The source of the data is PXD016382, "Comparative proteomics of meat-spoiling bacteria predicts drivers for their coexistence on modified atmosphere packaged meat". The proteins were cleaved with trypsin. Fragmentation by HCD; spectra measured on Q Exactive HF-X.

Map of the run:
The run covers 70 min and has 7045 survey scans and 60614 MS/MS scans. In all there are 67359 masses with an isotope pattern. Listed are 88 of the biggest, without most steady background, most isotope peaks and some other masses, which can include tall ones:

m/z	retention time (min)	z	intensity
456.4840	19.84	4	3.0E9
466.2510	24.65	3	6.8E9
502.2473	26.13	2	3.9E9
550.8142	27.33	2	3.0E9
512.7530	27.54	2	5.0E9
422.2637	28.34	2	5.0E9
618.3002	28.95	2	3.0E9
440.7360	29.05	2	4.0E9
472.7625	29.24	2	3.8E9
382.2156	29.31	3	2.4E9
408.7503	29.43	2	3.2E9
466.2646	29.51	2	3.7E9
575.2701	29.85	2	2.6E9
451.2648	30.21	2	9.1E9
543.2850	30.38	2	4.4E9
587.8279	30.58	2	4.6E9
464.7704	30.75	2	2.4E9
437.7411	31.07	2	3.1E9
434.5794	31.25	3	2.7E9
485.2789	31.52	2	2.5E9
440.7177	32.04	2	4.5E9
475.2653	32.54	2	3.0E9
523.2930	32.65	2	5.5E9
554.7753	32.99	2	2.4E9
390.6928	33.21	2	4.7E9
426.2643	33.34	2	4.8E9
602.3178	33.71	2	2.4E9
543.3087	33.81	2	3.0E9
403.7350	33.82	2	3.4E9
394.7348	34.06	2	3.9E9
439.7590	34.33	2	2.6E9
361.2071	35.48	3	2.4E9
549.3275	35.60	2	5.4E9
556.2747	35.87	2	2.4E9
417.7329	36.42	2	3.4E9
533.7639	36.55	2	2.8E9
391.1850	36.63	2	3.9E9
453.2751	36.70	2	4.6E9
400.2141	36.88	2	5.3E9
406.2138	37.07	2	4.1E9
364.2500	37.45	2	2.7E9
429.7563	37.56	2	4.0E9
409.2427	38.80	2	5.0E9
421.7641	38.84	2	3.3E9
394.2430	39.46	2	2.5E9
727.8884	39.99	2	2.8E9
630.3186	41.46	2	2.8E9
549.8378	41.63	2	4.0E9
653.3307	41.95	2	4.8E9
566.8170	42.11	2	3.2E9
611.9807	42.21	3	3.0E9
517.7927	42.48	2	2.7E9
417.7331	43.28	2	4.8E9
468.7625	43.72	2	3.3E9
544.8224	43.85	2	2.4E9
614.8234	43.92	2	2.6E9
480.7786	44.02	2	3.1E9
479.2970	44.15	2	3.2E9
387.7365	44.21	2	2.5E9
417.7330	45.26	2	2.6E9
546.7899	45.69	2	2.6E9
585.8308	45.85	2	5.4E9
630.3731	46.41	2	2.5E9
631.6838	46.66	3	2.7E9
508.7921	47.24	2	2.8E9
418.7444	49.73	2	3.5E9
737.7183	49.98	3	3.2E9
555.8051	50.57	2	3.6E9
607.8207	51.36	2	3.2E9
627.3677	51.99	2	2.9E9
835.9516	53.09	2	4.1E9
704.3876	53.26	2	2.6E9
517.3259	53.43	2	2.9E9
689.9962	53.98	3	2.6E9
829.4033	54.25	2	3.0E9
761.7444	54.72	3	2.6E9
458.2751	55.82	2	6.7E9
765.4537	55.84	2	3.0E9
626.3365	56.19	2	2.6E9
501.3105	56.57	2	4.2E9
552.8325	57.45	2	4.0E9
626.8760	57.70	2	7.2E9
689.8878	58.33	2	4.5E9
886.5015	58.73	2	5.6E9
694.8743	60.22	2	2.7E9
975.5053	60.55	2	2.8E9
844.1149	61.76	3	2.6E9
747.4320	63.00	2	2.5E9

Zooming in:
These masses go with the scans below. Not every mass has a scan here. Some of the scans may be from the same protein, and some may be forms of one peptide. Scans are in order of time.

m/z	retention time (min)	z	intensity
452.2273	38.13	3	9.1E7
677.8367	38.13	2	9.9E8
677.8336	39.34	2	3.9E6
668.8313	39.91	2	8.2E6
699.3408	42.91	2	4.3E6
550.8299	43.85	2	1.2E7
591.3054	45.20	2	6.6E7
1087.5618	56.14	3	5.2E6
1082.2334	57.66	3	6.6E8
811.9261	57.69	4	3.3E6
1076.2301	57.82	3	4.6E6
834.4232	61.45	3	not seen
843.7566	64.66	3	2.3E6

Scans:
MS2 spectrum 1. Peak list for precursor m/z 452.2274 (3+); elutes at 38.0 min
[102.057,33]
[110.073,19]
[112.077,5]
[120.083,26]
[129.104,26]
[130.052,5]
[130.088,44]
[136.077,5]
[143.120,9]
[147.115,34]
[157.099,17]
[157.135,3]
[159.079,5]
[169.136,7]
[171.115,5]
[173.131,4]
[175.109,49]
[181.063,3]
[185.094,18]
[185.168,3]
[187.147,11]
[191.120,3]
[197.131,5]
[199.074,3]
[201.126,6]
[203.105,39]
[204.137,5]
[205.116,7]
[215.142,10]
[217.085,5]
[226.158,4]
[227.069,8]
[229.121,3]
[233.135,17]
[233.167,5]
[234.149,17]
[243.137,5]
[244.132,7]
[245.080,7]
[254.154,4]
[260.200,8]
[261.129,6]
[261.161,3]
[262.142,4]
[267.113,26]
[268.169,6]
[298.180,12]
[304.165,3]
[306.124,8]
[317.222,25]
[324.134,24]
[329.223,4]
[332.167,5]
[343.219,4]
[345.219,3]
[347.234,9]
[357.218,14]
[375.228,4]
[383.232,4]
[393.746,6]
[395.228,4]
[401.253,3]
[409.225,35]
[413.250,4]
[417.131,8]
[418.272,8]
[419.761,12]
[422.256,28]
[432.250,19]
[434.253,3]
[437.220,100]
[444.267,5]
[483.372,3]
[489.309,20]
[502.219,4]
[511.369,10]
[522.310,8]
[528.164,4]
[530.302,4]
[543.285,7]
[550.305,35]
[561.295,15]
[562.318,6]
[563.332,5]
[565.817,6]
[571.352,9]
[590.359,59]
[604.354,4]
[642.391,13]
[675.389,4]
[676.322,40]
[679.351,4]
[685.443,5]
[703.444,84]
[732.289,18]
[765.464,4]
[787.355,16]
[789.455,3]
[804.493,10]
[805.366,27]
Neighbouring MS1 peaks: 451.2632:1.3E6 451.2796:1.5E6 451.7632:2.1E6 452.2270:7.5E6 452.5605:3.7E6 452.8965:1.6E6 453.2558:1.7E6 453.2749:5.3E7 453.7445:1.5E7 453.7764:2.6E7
Ions assigned:
147.115  y1
260.200  y2
317.222  y3
432.250  y4
561.295  y5
676.322  y6
805.366  y7
267.113  b2
324.134  b3
437.220  b4
550.305  b5
679.351  b6
129.104  y1-H2O
130.088  y1-NH3
543.285  y5-H2O
787.355  y7-H2O
306.124  b3-H2O
409.225  a4
522.310  a5
417.131  DEDG internal
102.057  Imm-E
110.073  Imm-H
Putative IDs:
  HEGILEDEDGIK - almost certain
Source protein: Aldehyde-alcohol dehydrogenase (adhE, A0A9Q3SXY5)

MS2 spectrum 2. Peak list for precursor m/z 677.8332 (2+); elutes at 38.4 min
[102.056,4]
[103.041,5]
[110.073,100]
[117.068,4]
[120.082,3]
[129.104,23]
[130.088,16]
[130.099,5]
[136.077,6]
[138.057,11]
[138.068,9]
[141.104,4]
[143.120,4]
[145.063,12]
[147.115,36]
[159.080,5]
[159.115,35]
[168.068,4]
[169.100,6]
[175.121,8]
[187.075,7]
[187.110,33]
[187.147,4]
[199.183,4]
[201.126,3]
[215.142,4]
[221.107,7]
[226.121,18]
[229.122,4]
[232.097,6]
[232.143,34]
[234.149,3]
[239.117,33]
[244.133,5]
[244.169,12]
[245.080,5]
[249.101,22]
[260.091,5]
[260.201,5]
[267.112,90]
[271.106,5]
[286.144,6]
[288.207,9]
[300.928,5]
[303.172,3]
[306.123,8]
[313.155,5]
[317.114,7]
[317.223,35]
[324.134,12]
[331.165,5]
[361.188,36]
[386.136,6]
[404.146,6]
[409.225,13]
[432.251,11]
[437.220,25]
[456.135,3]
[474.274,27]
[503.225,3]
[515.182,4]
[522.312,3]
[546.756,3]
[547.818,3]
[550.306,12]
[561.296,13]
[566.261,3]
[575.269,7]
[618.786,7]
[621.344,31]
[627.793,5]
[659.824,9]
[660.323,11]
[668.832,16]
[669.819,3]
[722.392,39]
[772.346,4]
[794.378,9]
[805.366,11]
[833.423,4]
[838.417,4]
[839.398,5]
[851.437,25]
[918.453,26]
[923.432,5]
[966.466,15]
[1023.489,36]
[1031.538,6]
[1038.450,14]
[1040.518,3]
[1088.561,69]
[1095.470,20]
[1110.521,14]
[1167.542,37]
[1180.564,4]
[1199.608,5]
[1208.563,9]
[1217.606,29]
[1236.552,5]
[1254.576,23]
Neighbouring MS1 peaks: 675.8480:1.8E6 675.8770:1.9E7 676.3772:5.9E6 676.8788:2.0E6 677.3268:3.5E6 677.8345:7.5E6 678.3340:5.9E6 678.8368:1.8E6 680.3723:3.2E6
The same neutral mass as scan 1, in a different charge state and at about the same time. The peaks in common include that scan's b4, b5, y1, y2, y3, y4, y5 and y7.
Ions assigned:
147.115  y1
260.201  y2
317.223  y3
432.251  y4
561.296  y5
805.366  y7
918.453  y8
1031.538  y9
1088.561  y10
1217.606  y11
267.112  b2
324.134  b3
437.220  b4
550.306  b5
794.378  b7
1038.450  b9
1095.470  b10
1208.563  b11
129.104  y1-H2O
130.088  y1-NH3
249.101  b2-H2O
306.123  b3-H2O
239.117  a2
409.225  a4
522.312  a5
1180.564  a11
668.832  parent-H2O++
159.080  EG-CO internal
187.075  EG internal
245.080  ED internal
286.144  DGI internal
102.056  Imm-E
110.073  Imm-H
Putative IDs:
  HEGILEDEDGIK - highly likely
Source protein: Aldehyde-alcohol dehydrogenase (adhE, A0A9Q3SXY5)

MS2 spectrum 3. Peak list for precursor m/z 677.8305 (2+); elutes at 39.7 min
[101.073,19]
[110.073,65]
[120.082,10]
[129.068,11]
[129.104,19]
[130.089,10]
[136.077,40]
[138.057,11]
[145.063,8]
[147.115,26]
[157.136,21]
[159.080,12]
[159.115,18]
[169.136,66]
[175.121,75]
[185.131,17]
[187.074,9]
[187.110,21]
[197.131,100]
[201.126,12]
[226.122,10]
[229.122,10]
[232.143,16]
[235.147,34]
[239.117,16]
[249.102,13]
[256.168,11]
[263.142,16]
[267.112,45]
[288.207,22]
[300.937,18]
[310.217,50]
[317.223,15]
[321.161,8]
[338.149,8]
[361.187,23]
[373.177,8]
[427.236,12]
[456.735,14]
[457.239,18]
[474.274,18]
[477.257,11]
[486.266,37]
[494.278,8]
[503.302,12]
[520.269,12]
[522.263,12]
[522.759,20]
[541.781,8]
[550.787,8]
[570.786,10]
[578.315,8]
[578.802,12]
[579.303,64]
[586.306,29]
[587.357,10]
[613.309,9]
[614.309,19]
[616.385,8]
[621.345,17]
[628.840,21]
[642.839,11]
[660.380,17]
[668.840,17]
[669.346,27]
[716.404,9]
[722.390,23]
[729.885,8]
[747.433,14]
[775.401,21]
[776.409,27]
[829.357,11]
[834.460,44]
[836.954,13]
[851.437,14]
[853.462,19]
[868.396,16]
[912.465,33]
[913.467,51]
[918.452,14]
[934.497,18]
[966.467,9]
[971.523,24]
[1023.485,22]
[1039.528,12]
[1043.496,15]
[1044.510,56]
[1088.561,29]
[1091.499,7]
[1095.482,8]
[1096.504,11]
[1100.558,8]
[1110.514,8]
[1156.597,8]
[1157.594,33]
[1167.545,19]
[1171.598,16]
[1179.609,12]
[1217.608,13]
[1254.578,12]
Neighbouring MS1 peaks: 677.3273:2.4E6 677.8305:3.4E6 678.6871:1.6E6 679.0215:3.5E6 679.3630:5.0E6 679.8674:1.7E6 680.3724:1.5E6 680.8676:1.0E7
Ions assigned:
175.121  y1
232.143  y2
361.187  y3
474.274  y4
621.345  y5
722.390  y6
851.437  y7
966.467  y8
1023.485  y9
1110.514  y10
1167.545  y11
1254.578  y12
187.110  b2
226.122  b3-H2O
159.115  a2
120.082  Imm-F
Putative IDs:
  VSGSGDETFIEGR with an M+1 precursor - highly likely
Source protein: Probable transcriptional regulatory protein C122C_0679 (C122C_0679, A0ABP2B550)
Probable co-eluting peptide: TGVDIDGETAGYR (2+, m/z 677.33): b2 159.080, b4 373.177, b5 486.266, y8 868.396, y10 1096.504

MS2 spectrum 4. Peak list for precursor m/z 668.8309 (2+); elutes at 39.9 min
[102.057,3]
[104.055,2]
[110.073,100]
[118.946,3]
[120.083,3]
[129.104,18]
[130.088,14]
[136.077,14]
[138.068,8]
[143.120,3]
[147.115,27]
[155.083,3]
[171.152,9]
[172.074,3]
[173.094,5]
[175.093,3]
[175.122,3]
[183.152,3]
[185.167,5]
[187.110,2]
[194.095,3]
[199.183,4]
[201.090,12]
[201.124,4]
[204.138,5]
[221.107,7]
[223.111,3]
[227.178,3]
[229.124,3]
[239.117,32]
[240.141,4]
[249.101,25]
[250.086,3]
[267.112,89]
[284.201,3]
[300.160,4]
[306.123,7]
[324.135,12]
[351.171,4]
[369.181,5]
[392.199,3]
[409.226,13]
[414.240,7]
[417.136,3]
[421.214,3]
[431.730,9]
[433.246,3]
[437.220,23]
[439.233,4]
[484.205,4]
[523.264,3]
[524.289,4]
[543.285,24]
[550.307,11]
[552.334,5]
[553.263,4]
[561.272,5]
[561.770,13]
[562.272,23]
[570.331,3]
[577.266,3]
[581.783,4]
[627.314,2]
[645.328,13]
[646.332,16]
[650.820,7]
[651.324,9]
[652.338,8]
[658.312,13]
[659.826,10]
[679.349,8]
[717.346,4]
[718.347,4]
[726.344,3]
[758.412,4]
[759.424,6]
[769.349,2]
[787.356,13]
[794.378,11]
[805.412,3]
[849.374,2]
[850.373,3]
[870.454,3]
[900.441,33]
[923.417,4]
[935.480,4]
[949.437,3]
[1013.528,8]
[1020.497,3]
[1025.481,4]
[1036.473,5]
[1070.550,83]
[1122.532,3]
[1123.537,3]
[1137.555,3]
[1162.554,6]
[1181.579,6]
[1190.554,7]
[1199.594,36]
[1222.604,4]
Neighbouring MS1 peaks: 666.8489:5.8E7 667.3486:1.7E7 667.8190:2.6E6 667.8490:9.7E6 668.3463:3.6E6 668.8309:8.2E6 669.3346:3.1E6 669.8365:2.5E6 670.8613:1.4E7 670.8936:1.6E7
Relative to scan 2, the neutral mass is about 18.00 Da lighter. The peaks in common include scan 2's b2, b3, b4, b5, b7 and y1. Moved by the same mass: scan 2's b11 to 1190.554, y4 to 414.240, y5 to 543.285, y7 to 787.356, y8 to 900.441.
Ions assigned:
147.115  y1
414.240  y4
543.285  y5
658.312  y6
787.356  y7
900.441  y8
1013.528  y9
1070.550  y10
1199.594  y11
267.112  b2
324.135  b3
437.220  b4
550.307  b5
679.349  b6
794.378  b7
923.417  b8
1190.554  b11
129.104  y1-H2O
130.088  y1-NH3
769.349  y7-H2O
1181.579  y11-H2O
249.101  b2-H2O
306.123  b3-H2O
239.117  a2
409.226  a4
1162.554  a11
659.826  parent-H2O++
199.183  IL-CO internal
227.178  IL internal
284.201  GIL internal
300.160  EGI internal
102.057  Imm-E
110.073  Imm-H
Putative IDs:
  HEGILEDED(-h2o)GIK - highly likely
Source protein: Aldehyde-alcohol dehydrogenase (adhE, A0A9Q3SXY5)

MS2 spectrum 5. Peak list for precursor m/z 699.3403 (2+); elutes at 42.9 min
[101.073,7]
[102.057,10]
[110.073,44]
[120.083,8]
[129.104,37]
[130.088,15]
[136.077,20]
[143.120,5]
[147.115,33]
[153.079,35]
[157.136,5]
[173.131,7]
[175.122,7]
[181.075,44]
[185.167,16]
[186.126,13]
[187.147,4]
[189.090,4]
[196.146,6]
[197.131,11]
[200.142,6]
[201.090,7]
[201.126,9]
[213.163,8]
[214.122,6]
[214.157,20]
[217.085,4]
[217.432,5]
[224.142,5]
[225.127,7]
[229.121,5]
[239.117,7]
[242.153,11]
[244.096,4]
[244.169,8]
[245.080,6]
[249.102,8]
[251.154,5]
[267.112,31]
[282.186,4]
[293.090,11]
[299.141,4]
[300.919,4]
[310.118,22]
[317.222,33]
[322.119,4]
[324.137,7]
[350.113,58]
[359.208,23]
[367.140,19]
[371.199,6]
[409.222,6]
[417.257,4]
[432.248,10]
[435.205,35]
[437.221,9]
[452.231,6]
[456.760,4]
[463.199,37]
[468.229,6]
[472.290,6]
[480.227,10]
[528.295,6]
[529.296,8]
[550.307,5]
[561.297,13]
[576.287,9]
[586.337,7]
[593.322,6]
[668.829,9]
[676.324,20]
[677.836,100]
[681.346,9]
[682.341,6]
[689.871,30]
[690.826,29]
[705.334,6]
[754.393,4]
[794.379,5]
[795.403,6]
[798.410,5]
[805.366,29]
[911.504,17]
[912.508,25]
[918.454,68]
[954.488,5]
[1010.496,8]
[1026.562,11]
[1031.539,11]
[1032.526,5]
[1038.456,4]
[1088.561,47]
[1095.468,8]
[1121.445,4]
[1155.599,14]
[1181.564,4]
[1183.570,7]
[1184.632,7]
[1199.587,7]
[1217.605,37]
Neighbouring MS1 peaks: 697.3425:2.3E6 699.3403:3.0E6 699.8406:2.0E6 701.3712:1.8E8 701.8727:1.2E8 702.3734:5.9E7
Compared with scan 1, this peptide measures about 43.01 Da heavier. Shared peaks include scan 1's y1, y3, y4, y5, y6 and y7. Moved by the same mass: scan 1's b2 to 310.118, b3 to 367.140, b4 to 480.227.
Ions assigned:
147.115  y1
317.222  y3
432.248  y4
561.297  y5
676.324  y6
805.366  y7
918.454  y8
1031.539  y9
1088.561  y10
1217.605  y11
181.075  b1
310.118  b2
367.140  b3
480.227  b4
129.104  y1-H2O
130.088  y1-NH3
1199.587  y11-H2O
153.079  a1
452.231  a4
690.826  parent-NH3++
102.057  Imm-E
110.073  Imm-H
Putative IDs:
  (carb)-HEGILEDEDGIK - highly likely
Source protein: Aldehyde-alcohol dehydrogenase (adhE, A0A9Q3SXY5)

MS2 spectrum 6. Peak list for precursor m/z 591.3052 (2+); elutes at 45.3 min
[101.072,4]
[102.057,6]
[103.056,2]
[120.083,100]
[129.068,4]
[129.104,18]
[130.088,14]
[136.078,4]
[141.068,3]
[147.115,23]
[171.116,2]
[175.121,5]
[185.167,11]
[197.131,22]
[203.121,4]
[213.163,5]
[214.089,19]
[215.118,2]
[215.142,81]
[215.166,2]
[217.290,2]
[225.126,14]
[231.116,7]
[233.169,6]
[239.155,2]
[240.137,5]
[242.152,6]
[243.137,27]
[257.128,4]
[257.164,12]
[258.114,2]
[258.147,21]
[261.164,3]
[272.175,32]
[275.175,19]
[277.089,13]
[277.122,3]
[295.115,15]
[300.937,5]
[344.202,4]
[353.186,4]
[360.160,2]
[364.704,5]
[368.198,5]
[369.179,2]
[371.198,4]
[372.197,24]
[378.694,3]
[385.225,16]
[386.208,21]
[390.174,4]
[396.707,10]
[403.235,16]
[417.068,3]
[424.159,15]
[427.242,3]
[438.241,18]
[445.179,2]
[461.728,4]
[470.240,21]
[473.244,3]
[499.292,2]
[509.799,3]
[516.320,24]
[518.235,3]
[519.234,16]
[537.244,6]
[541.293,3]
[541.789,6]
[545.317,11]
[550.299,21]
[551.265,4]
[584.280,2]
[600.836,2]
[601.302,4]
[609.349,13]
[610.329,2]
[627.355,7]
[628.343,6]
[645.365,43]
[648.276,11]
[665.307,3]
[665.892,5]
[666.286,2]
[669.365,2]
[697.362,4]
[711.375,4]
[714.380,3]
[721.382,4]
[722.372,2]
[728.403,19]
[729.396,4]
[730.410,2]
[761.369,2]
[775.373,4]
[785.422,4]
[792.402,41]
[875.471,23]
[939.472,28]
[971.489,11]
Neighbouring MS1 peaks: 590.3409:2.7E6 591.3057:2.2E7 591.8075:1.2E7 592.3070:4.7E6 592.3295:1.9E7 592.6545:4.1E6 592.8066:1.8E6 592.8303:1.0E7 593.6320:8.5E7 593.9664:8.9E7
Ions assigned:
147.115  y1
275.175  y2
403.235  y3
516.320  y4
645.365  y5
792.402  y6
396.707  y6++
939.472  y7
470.240  y7++
243.137  b2
537.244  b4
666.286  b5
129.104  y1-H2O
130.088  y1-NH3
257.164  y2-H2O
258.147  y2-NH3
385.225  y3-H2O
386.208  y3-NH3
499.292  y4-NH3
627.355  y5-H2O
628.343  y5-NH3
728.403  y6-CH4SO
775.373  y6-NH3
364.704  y6-CH4SO++
875.471  y7-CH4SO
438.241  y7-CH4SO++
461.728  y7-NH3++
225.126  b2-H2O
372.197  b3-H2O
473.244  b4-CH4SO
519.234  b4-H2O
648.276  b5-H2O
761.369  b6-H2O
971.489  b8-CH4SO
102.057  a1
215.142  a2
233.169  LF-CO internal
242.152  LQ internal
257.128  QQ internal
261.164  LF internal
277.089  M(ox)E internal
295.115  FM(ox) internal
353.186  ELQ-H2O internal
371.198  ELQ internal
390.174  M(ox)EL internal
424.159  FM(ox)E internal
518.235  M(ox)ELQ internal
101.072  Imm-Q
120.083  Imm-F
Putative IDs:
  ELFM(ox)ELQQK - almost certain
Source protein: Aldehyde-alcohol dehydrogenase (adhE, A0A9Q3SXY5)

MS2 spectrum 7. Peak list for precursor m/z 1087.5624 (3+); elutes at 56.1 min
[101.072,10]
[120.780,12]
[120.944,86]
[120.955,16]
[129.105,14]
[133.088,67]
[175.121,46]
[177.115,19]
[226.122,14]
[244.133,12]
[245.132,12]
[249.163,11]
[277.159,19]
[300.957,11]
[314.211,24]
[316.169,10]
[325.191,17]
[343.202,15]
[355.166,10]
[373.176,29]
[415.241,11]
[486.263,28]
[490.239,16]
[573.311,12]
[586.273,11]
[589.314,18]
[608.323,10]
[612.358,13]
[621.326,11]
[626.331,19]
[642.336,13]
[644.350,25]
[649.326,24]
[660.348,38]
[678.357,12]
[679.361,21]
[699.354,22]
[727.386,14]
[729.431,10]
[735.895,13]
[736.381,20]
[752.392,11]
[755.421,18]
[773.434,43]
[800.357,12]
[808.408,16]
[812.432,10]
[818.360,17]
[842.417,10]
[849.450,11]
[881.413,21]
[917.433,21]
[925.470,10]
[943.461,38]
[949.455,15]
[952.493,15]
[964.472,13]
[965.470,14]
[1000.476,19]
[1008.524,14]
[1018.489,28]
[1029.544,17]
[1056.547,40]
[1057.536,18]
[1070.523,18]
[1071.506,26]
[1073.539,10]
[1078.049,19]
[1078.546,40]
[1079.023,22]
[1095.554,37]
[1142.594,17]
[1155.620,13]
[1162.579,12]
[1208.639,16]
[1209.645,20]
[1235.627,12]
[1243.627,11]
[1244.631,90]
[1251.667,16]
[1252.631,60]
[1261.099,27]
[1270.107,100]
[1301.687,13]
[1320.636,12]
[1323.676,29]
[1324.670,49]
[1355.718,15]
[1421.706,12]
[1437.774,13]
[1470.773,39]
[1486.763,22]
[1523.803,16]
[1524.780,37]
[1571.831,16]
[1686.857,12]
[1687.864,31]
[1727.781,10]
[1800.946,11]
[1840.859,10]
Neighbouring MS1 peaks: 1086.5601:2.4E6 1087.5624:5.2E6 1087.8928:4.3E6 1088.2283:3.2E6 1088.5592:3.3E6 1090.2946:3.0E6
Ions assigned:
612.358  y5
727.386  y6
842.417  y7
943.461  y8
1056.547  y9
1155.620  y10
1470.773  y13
735.895  y13++
1571.831  y14
1244.631  y24++
343.202  b3
490.239  b4
589.314  b5
660.348  b6
773.434  b7
129.105  y1-H2O
1208.639  y11-H2O
1355.718  y12-H2O
678.357  y12-H2O++
1235.627  y24-H2O++
325.191  b3-H2O
642.336  b6-H2O
755.421  b7-H2O
1142.594  b11-NH3
314.211  VIT internal
316.169  PFA internal
373.176  GSEV internal
415.241  PFAV internal
101.072  Imm-Q
1209.645  y11-H2O isotope
Putative IDs:
  LTQM(ox)VAIPTTSGTGSEVTPFAVITDDQTHVK - highly likely
Source protein: Aldehyde-alcohol dehydrogenase (adhE, A0A9Q3SXY5)

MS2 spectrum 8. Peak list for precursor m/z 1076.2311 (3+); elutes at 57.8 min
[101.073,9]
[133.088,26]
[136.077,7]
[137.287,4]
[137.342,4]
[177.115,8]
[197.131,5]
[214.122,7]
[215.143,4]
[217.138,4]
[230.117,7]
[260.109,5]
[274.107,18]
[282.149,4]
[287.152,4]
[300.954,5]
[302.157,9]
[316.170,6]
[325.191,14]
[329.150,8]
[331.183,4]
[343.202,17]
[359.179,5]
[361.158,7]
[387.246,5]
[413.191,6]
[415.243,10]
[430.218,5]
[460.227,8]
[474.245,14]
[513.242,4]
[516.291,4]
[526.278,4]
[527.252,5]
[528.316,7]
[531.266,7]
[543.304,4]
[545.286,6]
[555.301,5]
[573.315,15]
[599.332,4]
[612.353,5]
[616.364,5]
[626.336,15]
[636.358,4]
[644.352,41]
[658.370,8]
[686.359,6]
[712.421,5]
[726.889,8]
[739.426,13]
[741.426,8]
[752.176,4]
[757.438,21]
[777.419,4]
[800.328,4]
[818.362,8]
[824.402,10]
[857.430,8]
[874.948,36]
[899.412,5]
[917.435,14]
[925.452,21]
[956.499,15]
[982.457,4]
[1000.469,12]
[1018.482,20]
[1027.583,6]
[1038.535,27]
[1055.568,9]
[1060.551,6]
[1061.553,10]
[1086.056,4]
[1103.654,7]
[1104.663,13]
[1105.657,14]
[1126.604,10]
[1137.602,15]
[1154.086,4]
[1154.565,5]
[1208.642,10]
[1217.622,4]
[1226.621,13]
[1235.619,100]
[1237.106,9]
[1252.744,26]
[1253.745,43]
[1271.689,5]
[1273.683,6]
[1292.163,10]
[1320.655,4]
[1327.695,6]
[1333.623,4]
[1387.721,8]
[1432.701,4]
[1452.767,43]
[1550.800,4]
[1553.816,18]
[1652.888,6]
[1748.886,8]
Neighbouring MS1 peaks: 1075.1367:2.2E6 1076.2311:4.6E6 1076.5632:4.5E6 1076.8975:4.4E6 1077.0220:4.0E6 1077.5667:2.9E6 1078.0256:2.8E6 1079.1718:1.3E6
Ions assigned:
612.353  y5
824.402  y7
925.452  y8
1038.535  y9
1137.602  y10
1208.642  y11
1452.767  y13
726.889  y13++
1553.816  y14
777.419  y14++
1652.888  y15
1086.056  y21++
1235.619  y24++
1292.163  y25++
1327.695  y26++
215.143  b2
343.202  b3
474.245  b4
573.315  b5
644.352  b6
757.438  b7
1226.621  y24-H2O++
197.131  b2-H2O
325.191  b3-H2O
555.301  b5-H2O
626.336  b6-H2O
739.426  b7-H2O
1126.604  b11-NH3
230.117  TQ internal
260.109  QM internal
274.107  GSE internal
302.157  MVA internal
316.170  PFA internal
359.179  QMV internal
361.158  TQM internal
415.243  MVAI internal
430.218  QMVA internal
460.227  TQMV internal
101.073  Imm-Q
Putative IDs:
  LTQMVAIPTTSGTGSEVTPFAVITD(-h2o)DQTHVK - about even
  LTQMVAIPTTSGTGSEVTPFAVITDD(-h2o)QTHVK - about even
  LTQMVAIPTTSGTGSEVTPFAVIT(-h2o)DDQTHVK - less likely
Source protein: Aldehyde-alcohol dehydrogenase (adhE, A0A9Q3SXY5)

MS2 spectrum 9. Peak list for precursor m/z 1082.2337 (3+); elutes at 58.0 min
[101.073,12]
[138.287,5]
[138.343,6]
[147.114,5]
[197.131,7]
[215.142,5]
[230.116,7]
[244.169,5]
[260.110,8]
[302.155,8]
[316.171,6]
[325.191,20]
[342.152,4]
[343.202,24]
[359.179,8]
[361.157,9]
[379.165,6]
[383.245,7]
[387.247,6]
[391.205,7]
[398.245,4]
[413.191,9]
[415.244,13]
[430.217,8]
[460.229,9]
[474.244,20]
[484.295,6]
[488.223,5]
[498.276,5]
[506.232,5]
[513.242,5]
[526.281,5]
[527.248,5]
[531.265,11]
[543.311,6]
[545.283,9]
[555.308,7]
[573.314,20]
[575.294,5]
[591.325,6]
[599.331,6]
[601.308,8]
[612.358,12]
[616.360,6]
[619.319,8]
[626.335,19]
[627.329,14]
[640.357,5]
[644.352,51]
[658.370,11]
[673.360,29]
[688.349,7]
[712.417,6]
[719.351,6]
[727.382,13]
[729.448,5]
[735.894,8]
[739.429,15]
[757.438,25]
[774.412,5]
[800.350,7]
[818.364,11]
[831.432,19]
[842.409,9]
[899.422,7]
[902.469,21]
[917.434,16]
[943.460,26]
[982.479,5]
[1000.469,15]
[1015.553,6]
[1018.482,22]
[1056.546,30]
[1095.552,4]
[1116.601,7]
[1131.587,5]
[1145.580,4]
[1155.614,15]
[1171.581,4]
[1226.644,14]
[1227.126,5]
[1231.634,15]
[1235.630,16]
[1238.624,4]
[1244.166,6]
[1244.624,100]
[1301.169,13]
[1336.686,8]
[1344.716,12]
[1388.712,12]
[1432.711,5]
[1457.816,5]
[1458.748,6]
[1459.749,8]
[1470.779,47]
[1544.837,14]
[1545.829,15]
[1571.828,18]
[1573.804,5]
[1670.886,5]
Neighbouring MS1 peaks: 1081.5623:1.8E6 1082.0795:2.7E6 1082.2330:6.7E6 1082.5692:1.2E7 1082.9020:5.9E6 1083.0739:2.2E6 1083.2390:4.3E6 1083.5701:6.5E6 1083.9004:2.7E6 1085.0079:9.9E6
Compared with scan 7, this peptide measures about 15.99 Da lighter. Recurring here: that scan's y7, y8, y9, y10, y13, y13++, y14 and y24++. Shifted by that mass: that scan's b4 to 474.244, b5 to 573.314, b6 to 644.352, b7 to 757.438.
Ions assigned:
147.114  y1
383.245  y3
484.295  y4
612.358  y5
727.382  y6
842.409  y7
943.460  y8
1056.546  y9
1155.614  y10
1226.644  y11
1470.779  y13
735.894  y13++
1571.828  y14
1670.886  y15
1145.580  y22++
1244.624  y24++
1301.169  y25++
1336.686  y26++
215.142  b2
343.202  b3
474.244  b4
573.314  b5
644.352  b6
757.438  b7
1235.630  y24-H2O++
197.131  b2-H2O
325.191  b3-H2O
555.308  b5-H2O
626.335  b6-H2O
627.329  b6-NH3
739.429  b7-H2O
616.360  a6
230.116  TQ internal
260.110  QM internal
302.155  MVA internal
316.171  PFA internal
359.179  QMV internal
361.157  TQM internal
415.244  MVAI internal
430.217  QMVA internal
460.229  TQMV internal
101.073  Imm-Q
Putative IDs:
  LTQMVAIPTTSGTGSEVTPFAVITDDQTHVK - almost certain
Source protein: Aldehyde-alcohol dehydrogenase (adhE, A0A9Q3SXY5)
Probable co-eluting peptide: TVTM(ox)GISLLDTIAGTPQETAK (2+, m/z 1082.08): b5 506.232, b6 619.319, y6 673.360, y7 774.412, y8 831.432, y9 902.469, y10 1015.553, y11 1116.601, y12 1231.634, y13 1344.716, y15 1544.837

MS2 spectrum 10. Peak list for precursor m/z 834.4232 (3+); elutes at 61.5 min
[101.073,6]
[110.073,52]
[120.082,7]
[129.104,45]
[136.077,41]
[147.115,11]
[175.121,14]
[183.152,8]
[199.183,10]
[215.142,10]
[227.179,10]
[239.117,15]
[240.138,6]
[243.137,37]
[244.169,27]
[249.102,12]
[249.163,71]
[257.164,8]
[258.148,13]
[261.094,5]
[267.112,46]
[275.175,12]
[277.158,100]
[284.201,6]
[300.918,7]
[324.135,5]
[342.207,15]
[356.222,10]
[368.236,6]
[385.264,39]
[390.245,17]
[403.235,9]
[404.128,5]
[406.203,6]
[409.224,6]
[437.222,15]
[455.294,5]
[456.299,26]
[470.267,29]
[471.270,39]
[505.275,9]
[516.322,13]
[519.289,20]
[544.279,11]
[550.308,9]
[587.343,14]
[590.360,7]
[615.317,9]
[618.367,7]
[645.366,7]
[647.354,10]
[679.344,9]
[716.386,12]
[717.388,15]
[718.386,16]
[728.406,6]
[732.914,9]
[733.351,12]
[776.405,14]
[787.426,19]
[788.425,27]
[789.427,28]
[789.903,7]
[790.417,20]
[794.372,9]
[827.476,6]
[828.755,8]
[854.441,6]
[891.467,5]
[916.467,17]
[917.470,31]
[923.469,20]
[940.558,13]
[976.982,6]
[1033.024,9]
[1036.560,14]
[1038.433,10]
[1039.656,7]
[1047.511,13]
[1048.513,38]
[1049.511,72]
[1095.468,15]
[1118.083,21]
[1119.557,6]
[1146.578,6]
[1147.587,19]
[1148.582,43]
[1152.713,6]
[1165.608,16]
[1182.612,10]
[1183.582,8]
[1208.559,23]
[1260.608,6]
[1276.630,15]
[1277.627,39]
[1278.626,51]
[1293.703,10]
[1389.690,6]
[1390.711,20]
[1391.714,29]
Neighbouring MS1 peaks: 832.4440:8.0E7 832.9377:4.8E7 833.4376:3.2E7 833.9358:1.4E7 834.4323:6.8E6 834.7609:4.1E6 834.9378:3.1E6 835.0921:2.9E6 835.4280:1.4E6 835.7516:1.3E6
Compared with scan 1, the neutral mass is about 1146.59 Da heavier. Shared peaks include scan 1's b2, b3, b4, b5, b6 and y1.
Ions assigned:
147.115  y1
275.175  y2
403.235  y3
516.322  y4
645.366  y5
776.405  y6
923.469  y7
1036.560  y8
1165.608  y9
1293.703  y10
647.354  y10++
854.441  y14++
1033.024  y17++
1118.083  y19++
1182.612  y20++
267.112  b2
324.135  b3
437.222  b4
550.308  b5
679.344  b6
794.372  b7
1095.468  b10
1208.559  b11
733.351  b13++
789.903  b14++
129.104  y1-H2O
257.164  y2-H2O
258.148  y2-NH3
1147.587  y9-H2O
1148.582  y9-NH3
249.102  b2-H2O
239.117  a2
409.224  a4
828.755  parent-NH3+++
284.201  GIL internal
356.222  ILE internal
101.073  Imm-Q
110.073  Imm-H
120.082  Imm-F
Putative IDs:
  HEGILEDEDGIKELFMELQQK - almost certain
Source protein: Aldehyde-alcohol dehydrogenase (adhE, A0A9Q3SXY5)
Probable co-eluting peptide: YLIEVMEAEMAPIR (2+, m/z 832.93): y1 175.121, b2 277.158, b3 390.245, y4 456.299, b4 519.289, y5 587.343, y6 716.386, y7 787.426, y8 916.467, y9 1047.511, y10 1146.578

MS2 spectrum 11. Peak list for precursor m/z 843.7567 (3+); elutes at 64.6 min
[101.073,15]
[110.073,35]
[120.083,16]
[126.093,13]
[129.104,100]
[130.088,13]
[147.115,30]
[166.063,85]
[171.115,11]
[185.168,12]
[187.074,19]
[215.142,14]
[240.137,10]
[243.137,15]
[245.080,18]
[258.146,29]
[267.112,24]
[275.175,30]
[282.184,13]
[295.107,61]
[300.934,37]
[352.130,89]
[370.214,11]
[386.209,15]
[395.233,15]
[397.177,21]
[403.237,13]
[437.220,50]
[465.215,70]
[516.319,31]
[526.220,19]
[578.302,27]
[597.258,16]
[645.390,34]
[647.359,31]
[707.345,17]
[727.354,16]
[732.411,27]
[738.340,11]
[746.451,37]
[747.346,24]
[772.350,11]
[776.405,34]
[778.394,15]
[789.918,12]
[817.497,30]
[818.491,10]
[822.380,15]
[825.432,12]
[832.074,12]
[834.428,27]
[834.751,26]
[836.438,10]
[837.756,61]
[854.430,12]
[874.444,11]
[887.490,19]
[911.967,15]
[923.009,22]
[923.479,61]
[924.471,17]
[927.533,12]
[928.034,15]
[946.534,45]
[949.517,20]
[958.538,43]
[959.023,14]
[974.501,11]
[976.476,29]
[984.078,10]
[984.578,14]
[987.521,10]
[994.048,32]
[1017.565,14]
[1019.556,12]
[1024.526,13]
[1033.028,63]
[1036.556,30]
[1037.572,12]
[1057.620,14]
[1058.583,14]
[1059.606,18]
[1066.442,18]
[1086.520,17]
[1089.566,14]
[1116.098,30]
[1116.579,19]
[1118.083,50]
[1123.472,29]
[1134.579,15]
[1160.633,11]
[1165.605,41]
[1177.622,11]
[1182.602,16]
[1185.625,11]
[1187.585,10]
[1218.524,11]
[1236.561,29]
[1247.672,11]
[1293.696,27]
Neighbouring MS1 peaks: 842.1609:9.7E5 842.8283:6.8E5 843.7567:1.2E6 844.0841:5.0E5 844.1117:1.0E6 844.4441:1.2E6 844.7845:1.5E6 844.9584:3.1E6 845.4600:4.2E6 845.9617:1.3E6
Relative to scan 10, the neutral mass is about 28.00 Da heavier. Shared peaks include scan 10's y8, y9, y10, y10++, y14++, y17++, y19++ and y20++. Shifted by that mass: that scan's b2 to 295.107, b3 to 352.130, b4 to 465.215, b5 to 578.302, b6 to 707.345.
Ions assigned:
147.115  y1
275.175  y2
403.237  y3
516.319  y4
776.405  y6
923.479  y7
1036.556  y8
1165.605  y9
1293.696  y10
647.359  y10++
732.411  y12++
789.918  y13++
854.430  y14++
911.967  y15++
976.476  y16++
1033.028  y17++
1089.566  y18++
1118.083  y19++
1182.602  y20++
166.063  b1
295.107  b2
352.130  b3
465.215  b4
578.302  b5
707.345  b6
822.380  b7
1066.442  b9
1123.472  b10
1236.561  b11
747.346  b13++
129.104  y1-H2O
130.088  y1-NH3
258.146  y2-NH3
386.209  y3-NH3
1019.556  y8-NH3
1024.526  y17-NH3++
1218.524  b11-H2O
738.340  b13-H2O++
267.112  a2
437.220  a4
837.756  parent-H2O+++
171.115  GI internal
187.074  EG internal
215.142  LE-CO internal
243.137  LE internal
245.080  ED internal
370.214  LQQ internal
101.073  Imm-Q
110.073  Imm-H
120.083  Imm-F
Putative IDs:
  (fo)-HEGILEDEDGIKELFMELQQK - more likely than not
Source protein: Aldehyde-alcohol dehydrogenase (adhE, A0A9Q3SXY5), if the peptide is right

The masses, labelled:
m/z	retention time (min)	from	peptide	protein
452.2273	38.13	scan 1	HEGILEDEDGIK	adhE
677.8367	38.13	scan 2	HEGILEDEDGIK	adhE
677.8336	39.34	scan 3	VSGSGDETFIEGR with an M+1 precursor	Probable transcriptional regulatory protein C122C_0679 (A0ABP2B550)
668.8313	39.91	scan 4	HEGILEDED(-h2o)GIK	adhE
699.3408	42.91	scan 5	(carb)-HEGILEDEDGIK	adhE
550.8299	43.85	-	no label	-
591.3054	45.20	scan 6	ELFM(ox)ELQQK	adhE
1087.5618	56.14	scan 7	LTQM(ox)VAIPTTSGTGSEVTPFAVITDDQTHVK	adhE
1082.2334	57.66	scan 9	LTQMVAIPTTSGTGSEVTPFAVITDDQTHVK	adhE
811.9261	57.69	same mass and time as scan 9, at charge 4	LTQMVAIPTTSGTGSEVTPFAVITDDQTHVK	adhE
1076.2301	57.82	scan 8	LTQMVAIPTTSGTGSEVTPFAVITD(-h2o)DQTHVK (site uncertain)	adhE
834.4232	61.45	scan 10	HEGILEDEDGIKELFMELQQK	adhE
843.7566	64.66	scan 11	(fo)-HEGILEDEDGIKELFMELQQK (uncertain)	adhE, if the peptide is right

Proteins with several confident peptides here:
- Scans 1, 2, 4, 5, 6, 7, 8, 9 and 10: 4 peptides of Aldehyde-alcohol dehydrogenase (adhE, A0A9Q3SXY5). These scans cover residues 588-608 and 624-654 of its 900 residues. Scan 11 may belong here too.